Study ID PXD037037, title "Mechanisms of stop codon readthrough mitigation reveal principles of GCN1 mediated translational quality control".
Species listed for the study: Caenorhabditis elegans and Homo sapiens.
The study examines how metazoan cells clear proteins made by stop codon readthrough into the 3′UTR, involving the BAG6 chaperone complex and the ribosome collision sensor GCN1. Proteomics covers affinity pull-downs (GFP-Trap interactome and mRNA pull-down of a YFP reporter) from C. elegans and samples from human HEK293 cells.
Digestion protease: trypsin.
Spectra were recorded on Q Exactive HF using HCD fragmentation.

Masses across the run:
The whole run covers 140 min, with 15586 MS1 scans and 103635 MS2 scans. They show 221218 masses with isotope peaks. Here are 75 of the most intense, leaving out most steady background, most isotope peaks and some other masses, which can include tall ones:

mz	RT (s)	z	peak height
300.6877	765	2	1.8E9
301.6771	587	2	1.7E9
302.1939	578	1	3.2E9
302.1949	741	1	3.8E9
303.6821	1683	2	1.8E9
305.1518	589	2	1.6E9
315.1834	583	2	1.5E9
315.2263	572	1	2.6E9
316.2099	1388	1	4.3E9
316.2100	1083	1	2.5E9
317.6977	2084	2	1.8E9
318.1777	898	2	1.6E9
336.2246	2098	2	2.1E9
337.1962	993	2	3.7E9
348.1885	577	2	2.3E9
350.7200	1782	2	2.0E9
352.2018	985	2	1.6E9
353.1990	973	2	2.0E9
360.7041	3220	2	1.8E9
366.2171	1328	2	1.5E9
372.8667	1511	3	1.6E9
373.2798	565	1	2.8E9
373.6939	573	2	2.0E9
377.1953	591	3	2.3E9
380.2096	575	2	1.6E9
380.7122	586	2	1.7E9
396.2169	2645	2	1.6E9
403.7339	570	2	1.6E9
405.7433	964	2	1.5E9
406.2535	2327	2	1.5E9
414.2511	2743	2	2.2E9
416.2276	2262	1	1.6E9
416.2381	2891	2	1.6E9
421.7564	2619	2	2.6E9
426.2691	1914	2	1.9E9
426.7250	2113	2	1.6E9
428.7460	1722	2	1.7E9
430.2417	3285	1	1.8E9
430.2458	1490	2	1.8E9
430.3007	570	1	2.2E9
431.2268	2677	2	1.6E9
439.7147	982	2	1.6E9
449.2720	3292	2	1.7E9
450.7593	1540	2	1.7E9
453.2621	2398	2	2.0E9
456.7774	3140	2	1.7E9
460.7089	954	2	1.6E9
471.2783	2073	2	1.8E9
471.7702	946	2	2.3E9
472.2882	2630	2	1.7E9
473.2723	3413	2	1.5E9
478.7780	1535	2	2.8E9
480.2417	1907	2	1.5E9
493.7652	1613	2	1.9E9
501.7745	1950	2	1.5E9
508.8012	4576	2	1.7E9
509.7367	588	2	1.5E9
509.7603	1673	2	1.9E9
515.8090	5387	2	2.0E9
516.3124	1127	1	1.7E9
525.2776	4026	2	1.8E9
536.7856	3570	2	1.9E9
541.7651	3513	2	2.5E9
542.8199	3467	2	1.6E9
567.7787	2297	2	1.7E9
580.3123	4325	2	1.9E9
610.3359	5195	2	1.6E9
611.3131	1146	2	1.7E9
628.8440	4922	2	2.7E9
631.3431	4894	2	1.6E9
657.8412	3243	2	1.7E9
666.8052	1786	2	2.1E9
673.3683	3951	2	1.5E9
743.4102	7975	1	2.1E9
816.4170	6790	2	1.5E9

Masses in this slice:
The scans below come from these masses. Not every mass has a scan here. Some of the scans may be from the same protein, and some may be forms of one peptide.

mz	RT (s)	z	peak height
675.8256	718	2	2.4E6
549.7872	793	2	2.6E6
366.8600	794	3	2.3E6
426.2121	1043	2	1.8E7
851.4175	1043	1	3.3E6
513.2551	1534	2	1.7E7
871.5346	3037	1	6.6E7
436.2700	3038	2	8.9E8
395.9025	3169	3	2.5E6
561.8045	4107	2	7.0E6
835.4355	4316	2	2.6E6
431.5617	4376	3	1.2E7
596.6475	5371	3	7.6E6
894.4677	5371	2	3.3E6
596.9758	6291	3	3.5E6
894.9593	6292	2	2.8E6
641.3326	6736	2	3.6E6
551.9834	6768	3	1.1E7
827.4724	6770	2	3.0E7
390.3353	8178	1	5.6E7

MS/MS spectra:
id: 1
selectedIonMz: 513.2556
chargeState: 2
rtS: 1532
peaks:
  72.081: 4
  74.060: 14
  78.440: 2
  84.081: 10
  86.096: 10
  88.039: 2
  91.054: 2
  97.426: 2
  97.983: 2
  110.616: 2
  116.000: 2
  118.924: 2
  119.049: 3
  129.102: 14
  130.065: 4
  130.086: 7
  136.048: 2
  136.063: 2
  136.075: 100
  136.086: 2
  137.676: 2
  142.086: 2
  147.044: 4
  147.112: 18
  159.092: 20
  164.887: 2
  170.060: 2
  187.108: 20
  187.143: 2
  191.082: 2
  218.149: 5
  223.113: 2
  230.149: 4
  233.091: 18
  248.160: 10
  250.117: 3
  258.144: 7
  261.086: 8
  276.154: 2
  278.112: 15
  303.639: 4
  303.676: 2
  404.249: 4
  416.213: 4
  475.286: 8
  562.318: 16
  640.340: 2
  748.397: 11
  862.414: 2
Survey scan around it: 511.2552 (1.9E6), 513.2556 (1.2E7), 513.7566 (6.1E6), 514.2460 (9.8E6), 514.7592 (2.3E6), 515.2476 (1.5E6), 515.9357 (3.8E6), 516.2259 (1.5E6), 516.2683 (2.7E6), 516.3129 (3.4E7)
Sequence: YNWSAK[Carboxymethyl]AK (more likely than not)
Source protein: Large ribosomal subunit protein eL37 (RPL37, P61927, Homo sapiens), if the peptide is right
Labelled peaks: y1 (147.112), y2 (218.149), y3 (404.249), y4 (475.286), y5 (562.318), y6 (748.397), b2 (278.112), y1-H2O (129.102), y1-NH3 (130.086), b2-NH3 (261.086), a2 (250.117), AK[Carboxymethyl]-CO internal (230.149), AK[Carboxymethyl] internal (258.144), SAK[Carboxymethyl]A internal (416.213), K-NH3 immonium (84.081), Y immonium (136.075), W immonium (159.092)

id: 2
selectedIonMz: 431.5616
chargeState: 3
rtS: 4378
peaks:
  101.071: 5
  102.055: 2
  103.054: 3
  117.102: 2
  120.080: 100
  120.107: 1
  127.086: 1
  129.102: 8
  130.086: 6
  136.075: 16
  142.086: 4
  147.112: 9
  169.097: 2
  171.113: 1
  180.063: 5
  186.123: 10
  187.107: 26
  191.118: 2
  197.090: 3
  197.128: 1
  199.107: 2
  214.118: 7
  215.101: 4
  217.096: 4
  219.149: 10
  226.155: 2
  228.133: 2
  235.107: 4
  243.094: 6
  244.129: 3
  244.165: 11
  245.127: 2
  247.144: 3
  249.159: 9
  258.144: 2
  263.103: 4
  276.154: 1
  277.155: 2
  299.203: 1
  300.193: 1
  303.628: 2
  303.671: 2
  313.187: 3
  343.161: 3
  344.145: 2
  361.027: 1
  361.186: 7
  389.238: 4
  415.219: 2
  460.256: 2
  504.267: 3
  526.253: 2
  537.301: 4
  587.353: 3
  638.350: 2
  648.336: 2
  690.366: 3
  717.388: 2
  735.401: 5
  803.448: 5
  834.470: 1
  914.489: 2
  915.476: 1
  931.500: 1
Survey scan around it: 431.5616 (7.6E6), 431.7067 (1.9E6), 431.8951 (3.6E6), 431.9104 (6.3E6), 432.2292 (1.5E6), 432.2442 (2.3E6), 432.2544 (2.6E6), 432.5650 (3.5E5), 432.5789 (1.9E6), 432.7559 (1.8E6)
Sequence: FDVQLK[Carboxymethyl]DLEK (more likely than not)
Source protein: Small ribosomal subunit protein uS8 (RPS15A, P62244, Homo sapiens), if the peptide is right
Labelled peaks: y1 (147.112), y2 (276.154), y3 (389.238), y4 (504.267), y5 (690.366), y6 (803.448), y7 (931.500), b2 (263.103), y1-H2O (129.102), y1-NH3 (130.086), y2-H2O (258.144), y7-NH3 (914.489), a2 (235.107), DV-CO internal (187.107), DV internal (215.101), VQ internal (228.133), LK[Carboxymethyl] internal (300.193), DVQ internal (343.161), LK[Carboxymethyl]D internal (415.219), Q immonium (101.071), E immonium (102.055), F immonium (120.080)

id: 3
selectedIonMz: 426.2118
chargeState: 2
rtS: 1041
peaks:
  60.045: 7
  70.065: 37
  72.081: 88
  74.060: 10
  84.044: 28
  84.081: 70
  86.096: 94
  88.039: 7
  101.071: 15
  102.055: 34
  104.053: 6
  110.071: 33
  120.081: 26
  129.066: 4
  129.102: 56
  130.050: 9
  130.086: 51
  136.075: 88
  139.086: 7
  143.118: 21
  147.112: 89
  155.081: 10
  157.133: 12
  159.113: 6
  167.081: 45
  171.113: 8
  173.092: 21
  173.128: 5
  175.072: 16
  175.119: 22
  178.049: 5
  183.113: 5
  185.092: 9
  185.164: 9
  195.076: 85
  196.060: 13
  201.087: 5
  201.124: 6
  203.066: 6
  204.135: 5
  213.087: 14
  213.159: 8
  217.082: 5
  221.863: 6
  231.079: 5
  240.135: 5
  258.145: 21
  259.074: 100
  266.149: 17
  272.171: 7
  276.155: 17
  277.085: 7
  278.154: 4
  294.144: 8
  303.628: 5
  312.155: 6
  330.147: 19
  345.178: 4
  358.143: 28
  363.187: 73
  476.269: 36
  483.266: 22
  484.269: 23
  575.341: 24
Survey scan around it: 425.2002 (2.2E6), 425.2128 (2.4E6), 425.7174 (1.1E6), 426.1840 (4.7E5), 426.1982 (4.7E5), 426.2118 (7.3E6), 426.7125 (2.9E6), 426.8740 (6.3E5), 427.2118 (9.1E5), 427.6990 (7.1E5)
Sequence: EM[Oxidation]VLSEK (almost certain)
Source protein: Dolichyl-diphosphooligosaccharide--protein glycosyltransferase subunit MAGT1 (MAGT1, Q9H0U3, Homo sapiens) (or a close relative)
Labelled peaks: y1 (147.112), y2 (276.155), y3 (363.187), y4 (476.269), y5 (575.341), b2 (277.085), y1-H2O (129.102), y1-NH3 (130.086), y2-H2O (258.145), y3-H2O (345.178), b2-CH4SO (213.087), b2-H2O (259.074), b3-CH4SO (312.155), b3-H2O (358.143), a1 (102.055), LS-CO internal (173.128), LS-H2O internal (183.113), VL-CO internal (185.164), LS internal (201.124), VL internal (213.159), SE internal (217.082), S immonium (60.045), V immonium (72.081), E-H2O immonium (84.044), K-NH3 immonium (84.081), L/I immonium (86.096), M immonium (104.053)

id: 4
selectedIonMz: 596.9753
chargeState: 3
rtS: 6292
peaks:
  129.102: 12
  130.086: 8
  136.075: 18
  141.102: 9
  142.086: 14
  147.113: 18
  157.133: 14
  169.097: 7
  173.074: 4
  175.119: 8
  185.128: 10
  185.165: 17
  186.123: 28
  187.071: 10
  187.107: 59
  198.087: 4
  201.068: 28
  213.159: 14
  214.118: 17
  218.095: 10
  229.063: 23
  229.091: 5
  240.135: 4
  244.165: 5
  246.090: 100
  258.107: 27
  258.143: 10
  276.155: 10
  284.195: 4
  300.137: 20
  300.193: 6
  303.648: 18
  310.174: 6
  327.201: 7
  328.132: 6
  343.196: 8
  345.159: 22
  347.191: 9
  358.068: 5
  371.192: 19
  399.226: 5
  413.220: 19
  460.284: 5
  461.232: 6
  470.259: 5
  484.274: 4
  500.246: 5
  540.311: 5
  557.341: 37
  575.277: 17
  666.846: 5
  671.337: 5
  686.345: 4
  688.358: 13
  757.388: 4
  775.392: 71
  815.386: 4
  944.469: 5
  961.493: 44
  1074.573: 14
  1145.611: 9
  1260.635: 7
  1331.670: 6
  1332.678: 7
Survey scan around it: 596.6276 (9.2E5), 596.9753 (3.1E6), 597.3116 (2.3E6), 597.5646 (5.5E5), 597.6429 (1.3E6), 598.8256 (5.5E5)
Sequence: MNVLADALK[Carboxymethyl]SINNAEK (more likely than not)
Source protein: Small ribosomal subunit protein uS8 (RPS15A, P62244, Homo sapiens), if the peptide is right
Labelled peaks: y1 (147.113), y2 (276.155), y3 (347.191), y4 (461.232), y5 (575.277), y6 (688.358), y7 (775.392), y8 (961.493), y9 (1074.573), y10 (1145.611), y11 (1260.635), y12 (1331.670), b2 (246.090), b3 (345.159), b14 2+ (757.388), y1-H2O (129.102), y1-NH3 (130.086), y2-H2O (258.143), y6-NH3 (671.337), y8-NH3 (944.469), b2-NH3 (229.063), b3-NH3 (328.132), a2 (218.095), LA-CO internal (157.133), LA internal (185.128), VL-CO internal (185.165), NV-CO internal (186.123), AD internal (187.071), VL internal (213.159), NV internal (214.118), NN internal (229.091), ADA internal (258.107), VLA internal (284.195), LK[Carboxymethyl] internal (300.193), NVL internal (327.201), LADA internal (371.192), y12 M+1 (1332.678)

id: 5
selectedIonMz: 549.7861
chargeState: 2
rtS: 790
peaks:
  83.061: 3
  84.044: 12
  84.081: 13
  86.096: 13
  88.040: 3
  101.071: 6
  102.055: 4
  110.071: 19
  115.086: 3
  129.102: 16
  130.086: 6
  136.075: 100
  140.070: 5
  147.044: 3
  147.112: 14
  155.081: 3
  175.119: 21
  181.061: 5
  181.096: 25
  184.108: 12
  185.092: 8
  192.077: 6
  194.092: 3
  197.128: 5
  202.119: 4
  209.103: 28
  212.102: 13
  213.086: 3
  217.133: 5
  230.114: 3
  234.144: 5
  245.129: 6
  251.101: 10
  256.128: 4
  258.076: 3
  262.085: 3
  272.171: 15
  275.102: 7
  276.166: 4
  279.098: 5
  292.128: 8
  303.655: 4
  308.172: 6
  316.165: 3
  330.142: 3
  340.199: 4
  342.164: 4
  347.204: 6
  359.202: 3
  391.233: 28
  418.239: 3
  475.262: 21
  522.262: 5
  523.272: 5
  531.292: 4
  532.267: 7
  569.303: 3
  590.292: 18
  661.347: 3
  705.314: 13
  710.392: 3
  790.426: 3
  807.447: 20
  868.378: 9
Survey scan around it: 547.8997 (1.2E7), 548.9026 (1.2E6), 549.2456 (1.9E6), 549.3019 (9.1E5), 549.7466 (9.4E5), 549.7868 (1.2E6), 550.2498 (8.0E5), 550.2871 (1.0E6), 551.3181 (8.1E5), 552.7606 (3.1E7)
Sequence: YQPLQNHAK (highly likely)
Source protein: LINE-1 retrotransposable element ORF1 protein (L1RE1, Q9UN81, Homo sapiens)
Labelled peaks: y1 (147.112), y6 (710.392), y7 (807.447), b2 (292.128), y1-H2O (129.102), y1-NH3 (130.086), y7-NH3 (790.426), b2-NH3 (275.102), Q-NH3 immonium (84.044), K-NH3 immonium (84.081), L/I immonium (86.096), Q immonium (101.071), H immonium (110.071), Y immonium (136.075)
Probable second peptide in the scan: QTYDDGAATR/2 at m/z 549.25, with y1 (175.119), b2 (230.114), y2 (276.166), y3 (347.204), y4 (418.239), y5 (475.262), y6 (590.292), y7 (705.314), y8 (868.378)

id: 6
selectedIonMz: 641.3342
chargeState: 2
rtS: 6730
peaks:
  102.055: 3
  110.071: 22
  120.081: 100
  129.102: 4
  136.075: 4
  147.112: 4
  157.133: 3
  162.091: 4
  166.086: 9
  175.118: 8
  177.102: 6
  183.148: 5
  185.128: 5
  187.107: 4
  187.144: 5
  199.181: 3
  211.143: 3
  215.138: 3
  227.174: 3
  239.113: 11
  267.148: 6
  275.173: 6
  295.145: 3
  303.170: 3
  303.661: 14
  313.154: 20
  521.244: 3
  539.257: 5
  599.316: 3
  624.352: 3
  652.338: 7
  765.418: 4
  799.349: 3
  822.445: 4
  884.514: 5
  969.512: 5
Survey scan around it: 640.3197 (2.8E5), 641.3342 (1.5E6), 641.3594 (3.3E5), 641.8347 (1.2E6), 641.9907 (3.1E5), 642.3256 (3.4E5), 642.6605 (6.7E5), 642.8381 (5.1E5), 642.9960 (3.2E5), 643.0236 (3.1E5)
Sequence: HTGGK[Carboxymethyl]ILGFFF (more likely than not)
Source protein: Small ribosomal subunit protein uS8 (RPS15A, P62244, Homo sapiens), if the peptide is right
Labelled peaks: y1 (166.086), y2 (313.154), b2 (239.113), b5 (539.257), b6 (652.338), b7 (765.418), b8 (822.445), b9 (969.512), y2-H2O (295.145), b5-H2O (521.244), IL-CO internal (199.181), IL internal (227.174), H immonium (110.071), F immonium (120.081)

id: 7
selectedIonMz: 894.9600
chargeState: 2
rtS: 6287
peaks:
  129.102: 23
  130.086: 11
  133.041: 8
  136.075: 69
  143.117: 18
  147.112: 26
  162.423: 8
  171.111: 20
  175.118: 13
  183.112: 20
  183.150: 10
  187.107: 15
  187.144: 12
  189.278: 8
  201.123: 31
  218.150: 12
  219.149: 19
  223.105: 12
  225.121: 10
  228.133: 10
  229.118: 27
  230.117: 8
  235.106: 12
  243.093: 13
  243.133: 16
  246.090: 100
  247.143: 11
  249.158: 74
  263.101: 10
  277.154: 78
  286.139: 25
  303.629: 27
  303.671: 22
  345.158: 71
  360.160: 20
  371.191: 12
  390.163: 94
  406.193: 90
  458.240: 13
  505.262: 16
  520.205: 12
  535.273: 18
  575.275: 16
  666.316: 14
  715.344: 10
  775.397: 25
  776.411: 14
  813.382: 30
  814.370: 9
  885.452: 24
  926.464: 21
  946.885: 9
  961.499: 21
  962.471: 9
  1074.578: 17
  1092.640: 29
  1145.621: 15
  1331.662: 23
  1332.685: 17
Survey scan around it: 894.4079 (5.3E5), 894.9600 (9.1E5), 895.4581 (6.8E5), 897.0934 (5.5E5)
Sequence: MNVLADALK[Carboxymethyl]SINNAEK (more likely than not)
Source protein: Small ribosomal subunit protein uS8 (RPS15A, P62244, Homo sapiens), if the peptide is right
Labelled peaks: y1 (147.112), y5 (575.275), y7 (775.397), y8 (961.499), y9 (1074.578), y10 (1145.621), y12 (1331.662), b2 (246.090), b3 (345.158), b4 (458.240), b7 (715.344), y1-H2O (129.102), y1-NH3 (130.086), b15-NH3 2+ (813.382), LADA internal (371.191)

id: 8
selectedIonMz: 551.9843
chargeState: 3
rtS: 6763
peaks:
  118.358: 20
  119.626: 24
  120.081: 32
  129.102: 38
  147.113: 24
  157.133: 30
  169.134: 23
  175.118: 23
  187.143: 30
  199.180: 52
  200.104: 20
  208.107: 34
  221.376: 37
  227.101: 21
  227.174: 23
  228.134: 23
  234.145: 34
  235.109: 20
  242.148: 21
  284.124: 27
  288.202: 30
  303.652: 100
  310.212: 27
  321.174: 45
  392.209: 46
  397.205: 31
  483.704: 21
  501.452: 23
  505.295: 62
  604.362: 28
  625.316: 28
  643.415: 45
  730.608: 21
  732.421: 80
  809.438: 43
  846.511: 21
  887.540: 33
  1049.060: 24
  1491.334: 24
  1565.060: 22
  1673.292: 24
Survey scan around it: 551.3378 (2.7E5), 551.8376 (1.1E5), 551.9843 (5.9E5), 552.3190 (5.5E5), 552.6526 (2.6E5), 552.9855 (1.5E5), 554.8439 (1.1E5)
Sequence: ILDPEGLALGAVIASSK (almost certain)
Source protein: pre-rRNA 2'-O-ribose RNA methyltransferase FTSJ3 (FTSJ3, Q8IY81, Homo sapiens)
Labelled peaks: y1 (147.113), y2 (234.145), y3 (321.174), y4 (392.209), y5 (505.295), y6 (604.362), y8 (732.421), b2 (227.174), b6 (625.316), b8 (809.438), y1-H2O (129.102), a2 (199.180), GAV internal (228.134), GLA internal (242.148), PEG internal (284.124), PEGL internal (397.205)

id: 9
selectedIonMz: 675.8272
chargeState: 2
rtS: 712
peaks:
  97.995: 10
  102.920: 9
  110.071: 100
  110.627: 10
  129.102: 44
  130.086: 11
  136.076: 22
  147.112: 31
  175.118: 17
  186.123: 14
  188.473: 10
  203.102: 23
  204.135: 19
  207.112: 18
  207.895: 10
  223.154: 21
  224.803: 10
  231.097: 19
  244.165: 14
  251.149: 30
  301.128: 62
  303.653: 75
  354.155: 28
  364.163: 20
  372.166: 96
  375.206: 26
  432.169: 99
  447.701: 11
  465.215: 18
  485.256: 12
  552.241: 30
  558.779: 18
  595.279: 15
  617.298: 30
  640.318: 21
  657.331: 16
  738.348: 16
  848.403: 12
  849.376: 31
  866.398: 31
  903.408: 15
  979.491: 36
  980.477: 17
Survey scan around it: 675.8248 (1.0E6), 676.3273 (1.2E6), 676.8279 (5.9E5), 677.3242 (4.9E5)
Sequence: AYHLQK[Carboxymethyl]STC[Carbamidomethyl]GK (more likely than not)
Source protein: Large ribosomal subunit protein eL37 (RPL37, P61927, Homo sapiens), if the peptide is right
Labelled peaks: y1 (147.112), y2 (204.135), y3 (364.163), y4 (465.215), y5 (552.241), y6 (738.348), y7 (866.398), y8 (979.491), y9 2+ (558.779), y10 2+ (640.318), b3 (372.166), b4 (485.256), y1-H2O (129.102), y1-NH3 (130.086), y2-H2O (186.123), y7-H2O (848.403), y7-NH3 (849.376), b3-H2O (354.155), a2 (207.112), HL-CO internal (223.154), HL internal (251.149), H immonium (110.071), Y immonium (136.076)

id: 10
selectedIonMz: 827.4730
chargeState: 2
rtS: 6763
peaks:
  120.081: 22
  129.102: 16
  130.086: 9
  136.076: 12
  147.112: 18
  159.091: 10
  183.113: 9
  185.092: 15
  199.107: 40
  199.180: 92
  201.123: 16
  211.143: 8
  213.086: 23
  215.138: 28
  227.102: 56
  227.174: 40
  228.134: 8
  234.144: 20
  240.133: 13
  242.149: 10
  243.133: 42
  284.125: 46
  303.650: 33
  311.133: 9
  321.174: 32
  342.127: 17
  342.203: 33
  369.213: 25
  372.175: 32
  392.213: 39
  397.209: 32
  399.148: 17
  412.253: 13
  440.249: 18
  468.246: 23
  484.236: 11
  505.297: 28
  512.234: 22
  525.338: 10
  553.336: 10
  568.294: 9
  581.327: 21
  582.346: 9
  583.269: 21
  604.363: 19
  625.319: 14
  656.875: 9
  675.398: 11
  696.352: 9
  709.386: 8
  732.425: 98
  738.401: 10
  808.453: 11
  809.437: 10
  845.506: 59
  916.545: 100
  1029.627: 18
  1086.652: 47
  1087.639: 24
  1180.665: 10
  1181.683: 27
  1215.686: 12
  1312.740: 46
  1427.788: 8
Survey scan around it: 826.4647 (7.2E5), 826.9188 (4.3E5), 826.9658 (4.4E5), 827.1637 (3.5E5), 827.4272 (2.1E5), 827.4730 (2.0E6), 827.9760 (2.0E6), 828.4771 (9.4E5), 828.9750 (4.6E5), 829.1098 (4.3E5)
The same neutral mass as scan 8, at another charge and at about the same time. The peaks in common include that scan's b8, y1, y2, y3, y4, y5, y6 and y8.
Sequence: ILDPEGLALGAVIASSK (almost certain)
Source protein: pre-rRNA 2'-O-ribose RNA methyltransferase FTSJ3 (FTSJ3, Q8IY81, Homo sapiens)
Labelled peaks: y1 (147.112), y2 (234.144), y3 (321.174), y4 (392.213), y5 (505.297), y6 (604.363), y7 (675.398), y8 (732.425), y9 (845.506), y10 (916.545), y11 (1029.627), y12 (1086.652), y13 (1215.686), y14 (1312.740), y14 2+ (656.875), b2 (227.174), b3 (342.203), b5 (568.294), b6 (625.319), b7 (738.401), b8 (809.437), y1-H2O (129.102), y1-NH3 (130.086), a2 (199.180), DP-CO internal (185.092), PE-CO internal (199.107), DP internal (213.086), PE internal (227.102), GAV internal (228.134), GLA internal (242.149), PEG internal (284.125), DPE internal (342.127), PEGL internal (397.209), DPEG internal (399.148), PEGLA internal (468.246), PEGLAL internal (581.327)

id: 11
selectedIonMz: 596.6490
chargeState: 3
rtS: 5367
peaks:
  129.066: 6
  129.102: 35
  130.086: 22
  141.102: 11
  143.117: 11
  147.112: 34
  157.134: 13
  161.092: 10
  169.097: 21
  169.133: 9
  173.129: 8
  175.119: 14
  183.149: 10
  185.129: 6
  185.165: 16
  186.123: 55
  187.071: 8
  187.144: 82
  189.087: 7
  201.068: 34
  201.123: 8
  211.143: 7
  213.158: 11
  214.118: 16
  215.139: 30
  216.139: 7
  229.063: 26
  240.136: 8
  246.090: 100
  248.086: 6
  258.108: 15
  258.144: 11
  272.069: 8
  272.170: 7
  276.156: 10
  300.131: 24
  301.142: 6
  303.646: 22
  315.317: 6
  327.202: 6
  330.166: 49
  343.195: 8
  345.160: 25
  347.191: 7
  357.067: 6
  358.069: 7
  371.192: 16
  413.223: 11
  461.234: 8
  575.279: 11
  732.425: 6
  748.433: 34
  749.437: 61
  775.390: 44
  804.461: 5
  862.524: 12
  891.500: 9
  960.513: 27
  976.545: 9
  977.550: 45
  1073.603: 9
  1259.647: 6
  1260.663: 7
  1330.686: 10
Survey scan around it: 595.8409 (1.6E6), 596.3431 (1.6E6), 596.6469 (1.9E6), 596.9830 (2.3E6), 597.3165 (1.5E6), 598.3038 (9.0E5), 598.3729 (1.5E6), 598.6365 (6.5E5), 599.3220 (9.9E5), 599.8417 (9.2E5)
Sequence: MNVLADALK[Carbamidomethyl]SINNAEK (highly likely)
Source protein: Small ribosomal subunit protein uS8 (RPS15A, P62244, Homo sapiens)
Labelled peaks: y1 (147.112), y2 (276.156), y3 (347.191), y4 (461.234), y5 (575.279), y7 (775.390), y8 (960.513), y9 (1073.603), y11 (1259.647), y12 (1330.686), b2 (246.090), b3 (345.160), y1-H2O (129.102), y1-NH3 (130.086), y2-H2O (258.144), y3-NH3 (330.166), b2-NH3 (229.063), ADA internal (258.108), NNA internal (300.131), NVL internal (327.202), LADA internal (371.192)

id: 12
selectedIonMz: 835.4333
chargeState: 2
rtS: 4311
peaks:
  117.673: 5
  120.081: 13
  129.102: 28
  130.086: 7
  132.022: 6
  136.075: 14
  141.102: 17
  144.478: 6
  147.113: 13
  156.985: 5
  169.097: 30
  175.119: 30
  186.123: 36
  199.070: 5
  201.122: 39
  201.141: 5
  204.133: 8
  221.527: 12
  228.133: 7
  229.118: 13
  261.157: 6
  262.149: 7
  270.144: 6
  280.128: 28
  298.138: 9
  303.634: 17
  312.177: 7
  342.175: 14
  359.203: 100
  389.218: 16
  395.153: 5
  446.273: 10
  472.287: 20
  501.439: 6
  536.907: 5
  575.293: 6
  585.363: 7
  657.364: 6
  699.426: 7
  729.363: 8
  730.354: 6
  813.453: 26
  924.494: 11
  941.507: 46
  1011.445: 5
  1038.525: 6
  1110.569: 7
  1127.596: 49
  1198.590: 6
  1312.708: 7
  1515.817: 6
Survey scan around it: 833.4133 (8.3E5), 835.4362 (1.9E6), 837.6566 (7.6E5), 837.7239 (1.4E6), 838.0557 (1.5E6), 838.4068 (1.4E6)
Sequence: DLEK[Carbamidomethyl]WQNNLLPSR (more likely than not)
Source protein: Small ribosomal subunit protein uS8 (RPS15A, P62244, Homo sapiens), if the peptide is right
Labelled peaks: y1 (175.119), y2 (262.149), y3 (359.203), y4 (472.287), y5 (585.363), y6 (699.426), y7 (813.453), y8 (941.507), y9 (1127.596), y10 (1312.708), b2 (229.118), b5 (729.363), b9 (1198.590), y3-NH3 (342.175), y8-NH3 (924.494), y9-NH3 (1110.569), a2 (201.122), NL internal (228.133)

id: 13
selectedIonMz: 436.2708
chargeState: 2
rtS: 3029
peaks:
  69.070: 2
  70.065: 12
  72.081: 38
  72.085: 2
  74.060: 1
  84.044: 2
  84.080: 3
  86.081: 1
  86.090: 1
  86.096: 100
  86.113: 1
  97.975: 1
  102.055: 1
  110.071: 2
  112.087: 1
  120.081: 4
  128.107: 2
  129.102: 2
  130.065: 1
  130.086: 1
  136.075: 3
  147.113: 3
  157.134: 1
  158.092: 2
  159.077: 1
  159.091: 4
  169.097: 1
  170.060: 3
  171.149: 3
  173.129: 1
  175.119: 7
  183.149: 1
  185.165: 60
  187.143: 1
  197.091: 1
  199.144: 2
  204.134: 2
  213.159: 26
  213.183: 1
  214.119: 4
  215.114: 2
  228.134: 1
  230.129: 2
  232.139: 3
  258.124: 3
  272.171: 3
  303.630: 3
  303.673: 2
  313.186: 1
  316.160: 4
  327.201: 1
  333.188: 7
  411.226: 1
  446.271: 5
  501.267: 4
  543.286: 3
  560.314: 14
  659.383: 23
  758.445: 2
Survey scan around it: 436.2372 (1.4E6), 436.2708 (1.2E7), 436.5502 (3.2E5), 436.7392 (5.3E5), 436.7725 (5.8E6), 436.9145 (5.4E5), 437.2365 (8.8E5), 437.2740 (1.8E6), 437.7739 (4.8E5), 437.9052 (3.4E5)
Sequence: IVVNLTGR (almost certain)
Source protein: Small ribosomal subunit protein uS8 (RPS15A, P62244, Homo sapiens)
Labelled peaks: y1 (175.119), y2 (232.139), y3 (333.188), y4 (446.271), y5 (560.314), y6 (659.383), y7 (758.445), b2 (213.159), y1-NH3 (158.092), y2-NH3 (215.114), y3-NH3 (316.160), y5-NH3 (543.286), a2 (185.165), TG internal (159.077), VV-CO internal (171.149), VV internal (199.144), VN internal (214.119), NL internal (228.134), VVN internal (313.186), VNL internal (327.201), V immonium (72.081), T immonium (74.060), L/I immonium (86.096), R-NH3 immonium (112.087)

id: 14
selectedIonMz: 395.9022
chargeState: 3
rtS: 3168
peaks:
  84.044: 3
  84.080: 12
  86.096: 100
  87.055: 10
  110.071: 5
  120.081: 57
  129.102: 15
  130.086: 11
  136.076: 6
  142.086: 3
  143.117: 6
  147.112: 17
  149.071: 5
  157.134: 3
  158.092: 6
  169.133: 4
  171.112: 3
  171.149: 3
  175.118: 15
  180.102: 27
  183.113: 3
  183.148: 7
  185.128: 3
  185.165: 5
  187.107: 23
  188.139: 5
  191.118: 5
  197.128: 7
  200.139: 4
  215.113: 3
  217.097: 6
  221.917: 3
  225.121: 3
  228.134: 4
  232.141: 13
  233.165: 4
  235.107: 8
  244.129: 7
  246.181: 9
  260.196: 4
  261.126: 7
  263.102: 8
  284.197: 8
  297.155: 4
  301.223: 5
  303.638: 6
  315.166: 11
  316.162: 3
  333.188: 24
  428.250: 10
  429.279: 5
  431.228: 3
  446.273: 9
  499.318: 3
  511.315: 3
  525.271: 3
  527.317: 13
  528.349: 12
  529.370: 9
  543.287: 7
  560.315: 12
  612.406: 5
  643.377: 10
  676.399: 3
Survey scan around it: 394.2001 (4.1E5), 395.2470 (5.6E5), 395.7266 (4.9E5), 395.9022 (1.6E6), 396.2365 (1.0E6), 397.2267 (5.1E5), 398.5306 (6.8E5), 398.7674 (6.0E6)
Compared with scan 13, this peptide measures about 314.16 Da heavier. Recurring here: scan 13's y1, y2, y3, y4 and y5. Shifted by that mass: scan 13's b2 to 527.317 (b5 here).
Sequence: AGK[Carboxymethyl]IVVNLTGR (more likely than not)
Source protein: Small ribosomal subunit protein uS8 (RPS15A, P62244, Homo sapiens), if the peptide is right
Labelled peaks: y1 (175.118), y2 (232.141), y3 (333.188), y4 (446.273), y5 (560.315), b3 (315.166), b4 (428.250), b5 (527.317), y1-NH3 (158.092), y2-NH3 (215.113), y3-NH3 (316.162), y5-NH3 (543.287), b3-H2O (297.155), L/I immonium (86.096), N immonium (87.055)

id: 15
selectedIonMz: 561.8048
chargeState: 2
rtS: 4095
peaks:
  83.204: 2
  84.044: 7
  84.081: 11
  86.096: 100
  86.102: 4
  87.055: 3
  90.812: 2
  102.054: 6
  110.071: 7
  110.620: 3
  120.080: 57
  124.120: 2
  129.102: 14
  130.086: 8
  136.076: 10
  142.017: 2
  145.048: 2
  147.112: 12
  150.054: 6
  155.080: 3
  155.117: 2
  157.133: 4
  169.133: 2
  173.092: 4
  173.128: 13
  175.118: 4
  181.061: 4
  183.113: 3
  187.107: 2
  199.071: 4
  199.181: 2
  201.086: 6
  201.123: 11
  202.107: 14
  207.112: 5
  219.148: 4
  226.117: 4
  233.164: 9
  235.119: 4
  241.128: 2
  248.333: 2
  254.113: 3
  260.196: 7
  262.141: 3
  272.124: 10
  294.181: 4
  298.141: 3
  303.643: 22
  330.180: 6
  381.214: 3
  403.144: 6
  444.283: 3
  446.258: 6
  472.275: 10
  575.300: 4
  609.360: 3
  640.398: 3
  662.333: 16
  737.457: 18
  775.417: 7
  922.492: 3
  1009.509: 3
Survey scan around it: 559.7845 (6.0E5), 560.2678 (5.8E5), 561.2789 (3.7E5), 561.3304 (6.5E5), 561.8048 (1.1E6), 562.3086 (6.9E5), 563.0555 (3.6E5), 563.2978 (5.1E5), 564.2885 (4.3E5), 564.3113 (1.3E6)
Sequence: LSFISEGEIK (almost certain)
Source protein: LINE-1 retrotransposable element ORF1 protein (L1RE1, Q9UN81, Homo sapiens)
Labelled peaks: y1 (147.112), y2 (260.196), y4 (446.258), y5 (575.300), y6 (662.333), y7 (775.417), y8 (922.492), y9 (1009.509), b2 (201.123), y1-H2O (129.102), y1-NH3 (130.086), b2-H2O (183.113), b3-H2O (330.180), a2 (173.128), SEGE internal (403.144), E-H2O immonium (84.044), K-NH3 immonium (84.081), L/I immonium (86.096), E immonium (102.054), F immonium (120.080)

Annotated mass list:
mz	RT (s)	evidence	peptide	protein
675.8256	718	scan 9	AYHLQK[Carboxymethyl]STC[Carbamidomethyl]GK (uncertain)	RPL37, if the peptide is right
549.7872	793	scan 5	YQPLQNHAK	L1RE1
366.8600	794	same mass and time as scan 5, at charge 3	YQPLQNHAK	L1RE1
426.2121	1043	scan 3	EM[Oxidation]VLSEK	MAGT1 (or a close relative)
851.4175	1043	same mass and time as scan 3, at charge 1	EM[Oxidation]VLSEK	MAGT1 (or a close relative)
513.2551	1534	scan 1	YNWSAK[Carboxymethyl]AK (uncertain)	RPL37, if the peptide is right
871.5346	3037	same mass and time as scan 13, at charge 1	IVVNLTGR	RPS15A
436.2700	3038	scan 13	IVVNLTGR	RPS15A
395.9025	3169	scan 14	AGK[Carboxymethyl]IVVNLTGR (uncertain)	RPS15A, if the peptide is right
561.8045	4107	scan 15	LSFISEGEIK	L1RE1
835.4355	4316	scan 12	DLEK[Carbamidomethyl]WQNNLLPSR (uncertain)	RPS15A, if the peptide is right
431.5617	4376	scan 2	FDVQLK[Carboxymethyl]DLEK (uncertain)	RPS15A, if the peptide is right
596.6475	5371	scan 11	MNVLADALK[Carbamidomethyl]SINNAEK	RPS15A
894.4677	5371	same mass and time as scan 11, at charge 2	MNVLADALK[Carbamidomethyl]SINNAEK	RPS15A
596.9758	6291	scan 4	MNVLADALK[Carboxymethyl]SINNAEK (uncertain)	RPS15A, if the peptide is right
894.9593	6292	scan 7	MNVLADALK[Carboxymethyl]SINNAEK (uncertain)	RPS15A, if the peptide is right
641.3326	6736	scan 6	HTGGK[Carboxymethyl]ILGFFF (uncertain)	RPS15A, if the peptide is right
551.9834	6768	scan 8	ILDPEGLALGAVIASSK	FTSJ3
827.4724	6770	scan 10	ILDPEGLALGAVIASSK	FTSJ3
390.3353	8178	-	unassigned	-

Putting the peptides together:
- Scans 5 and 15: 2 peptides of LINE-1 retrotransposable element ORF1 protein (L1RE1, Q9UN81, Homo sapiens). These scans cover residues 286-295 and 329-337 of its 338 residues.
- Scans 11 and 13: 2 peptides of Small ribosomal subunit protein uS8 (RPS15A, P62244, Homo sapiens). These scans cover residues 4-19 and 61-68 of its 130 residues. Scans 2, 4, 6, 7, 12 and 14 may belong here too.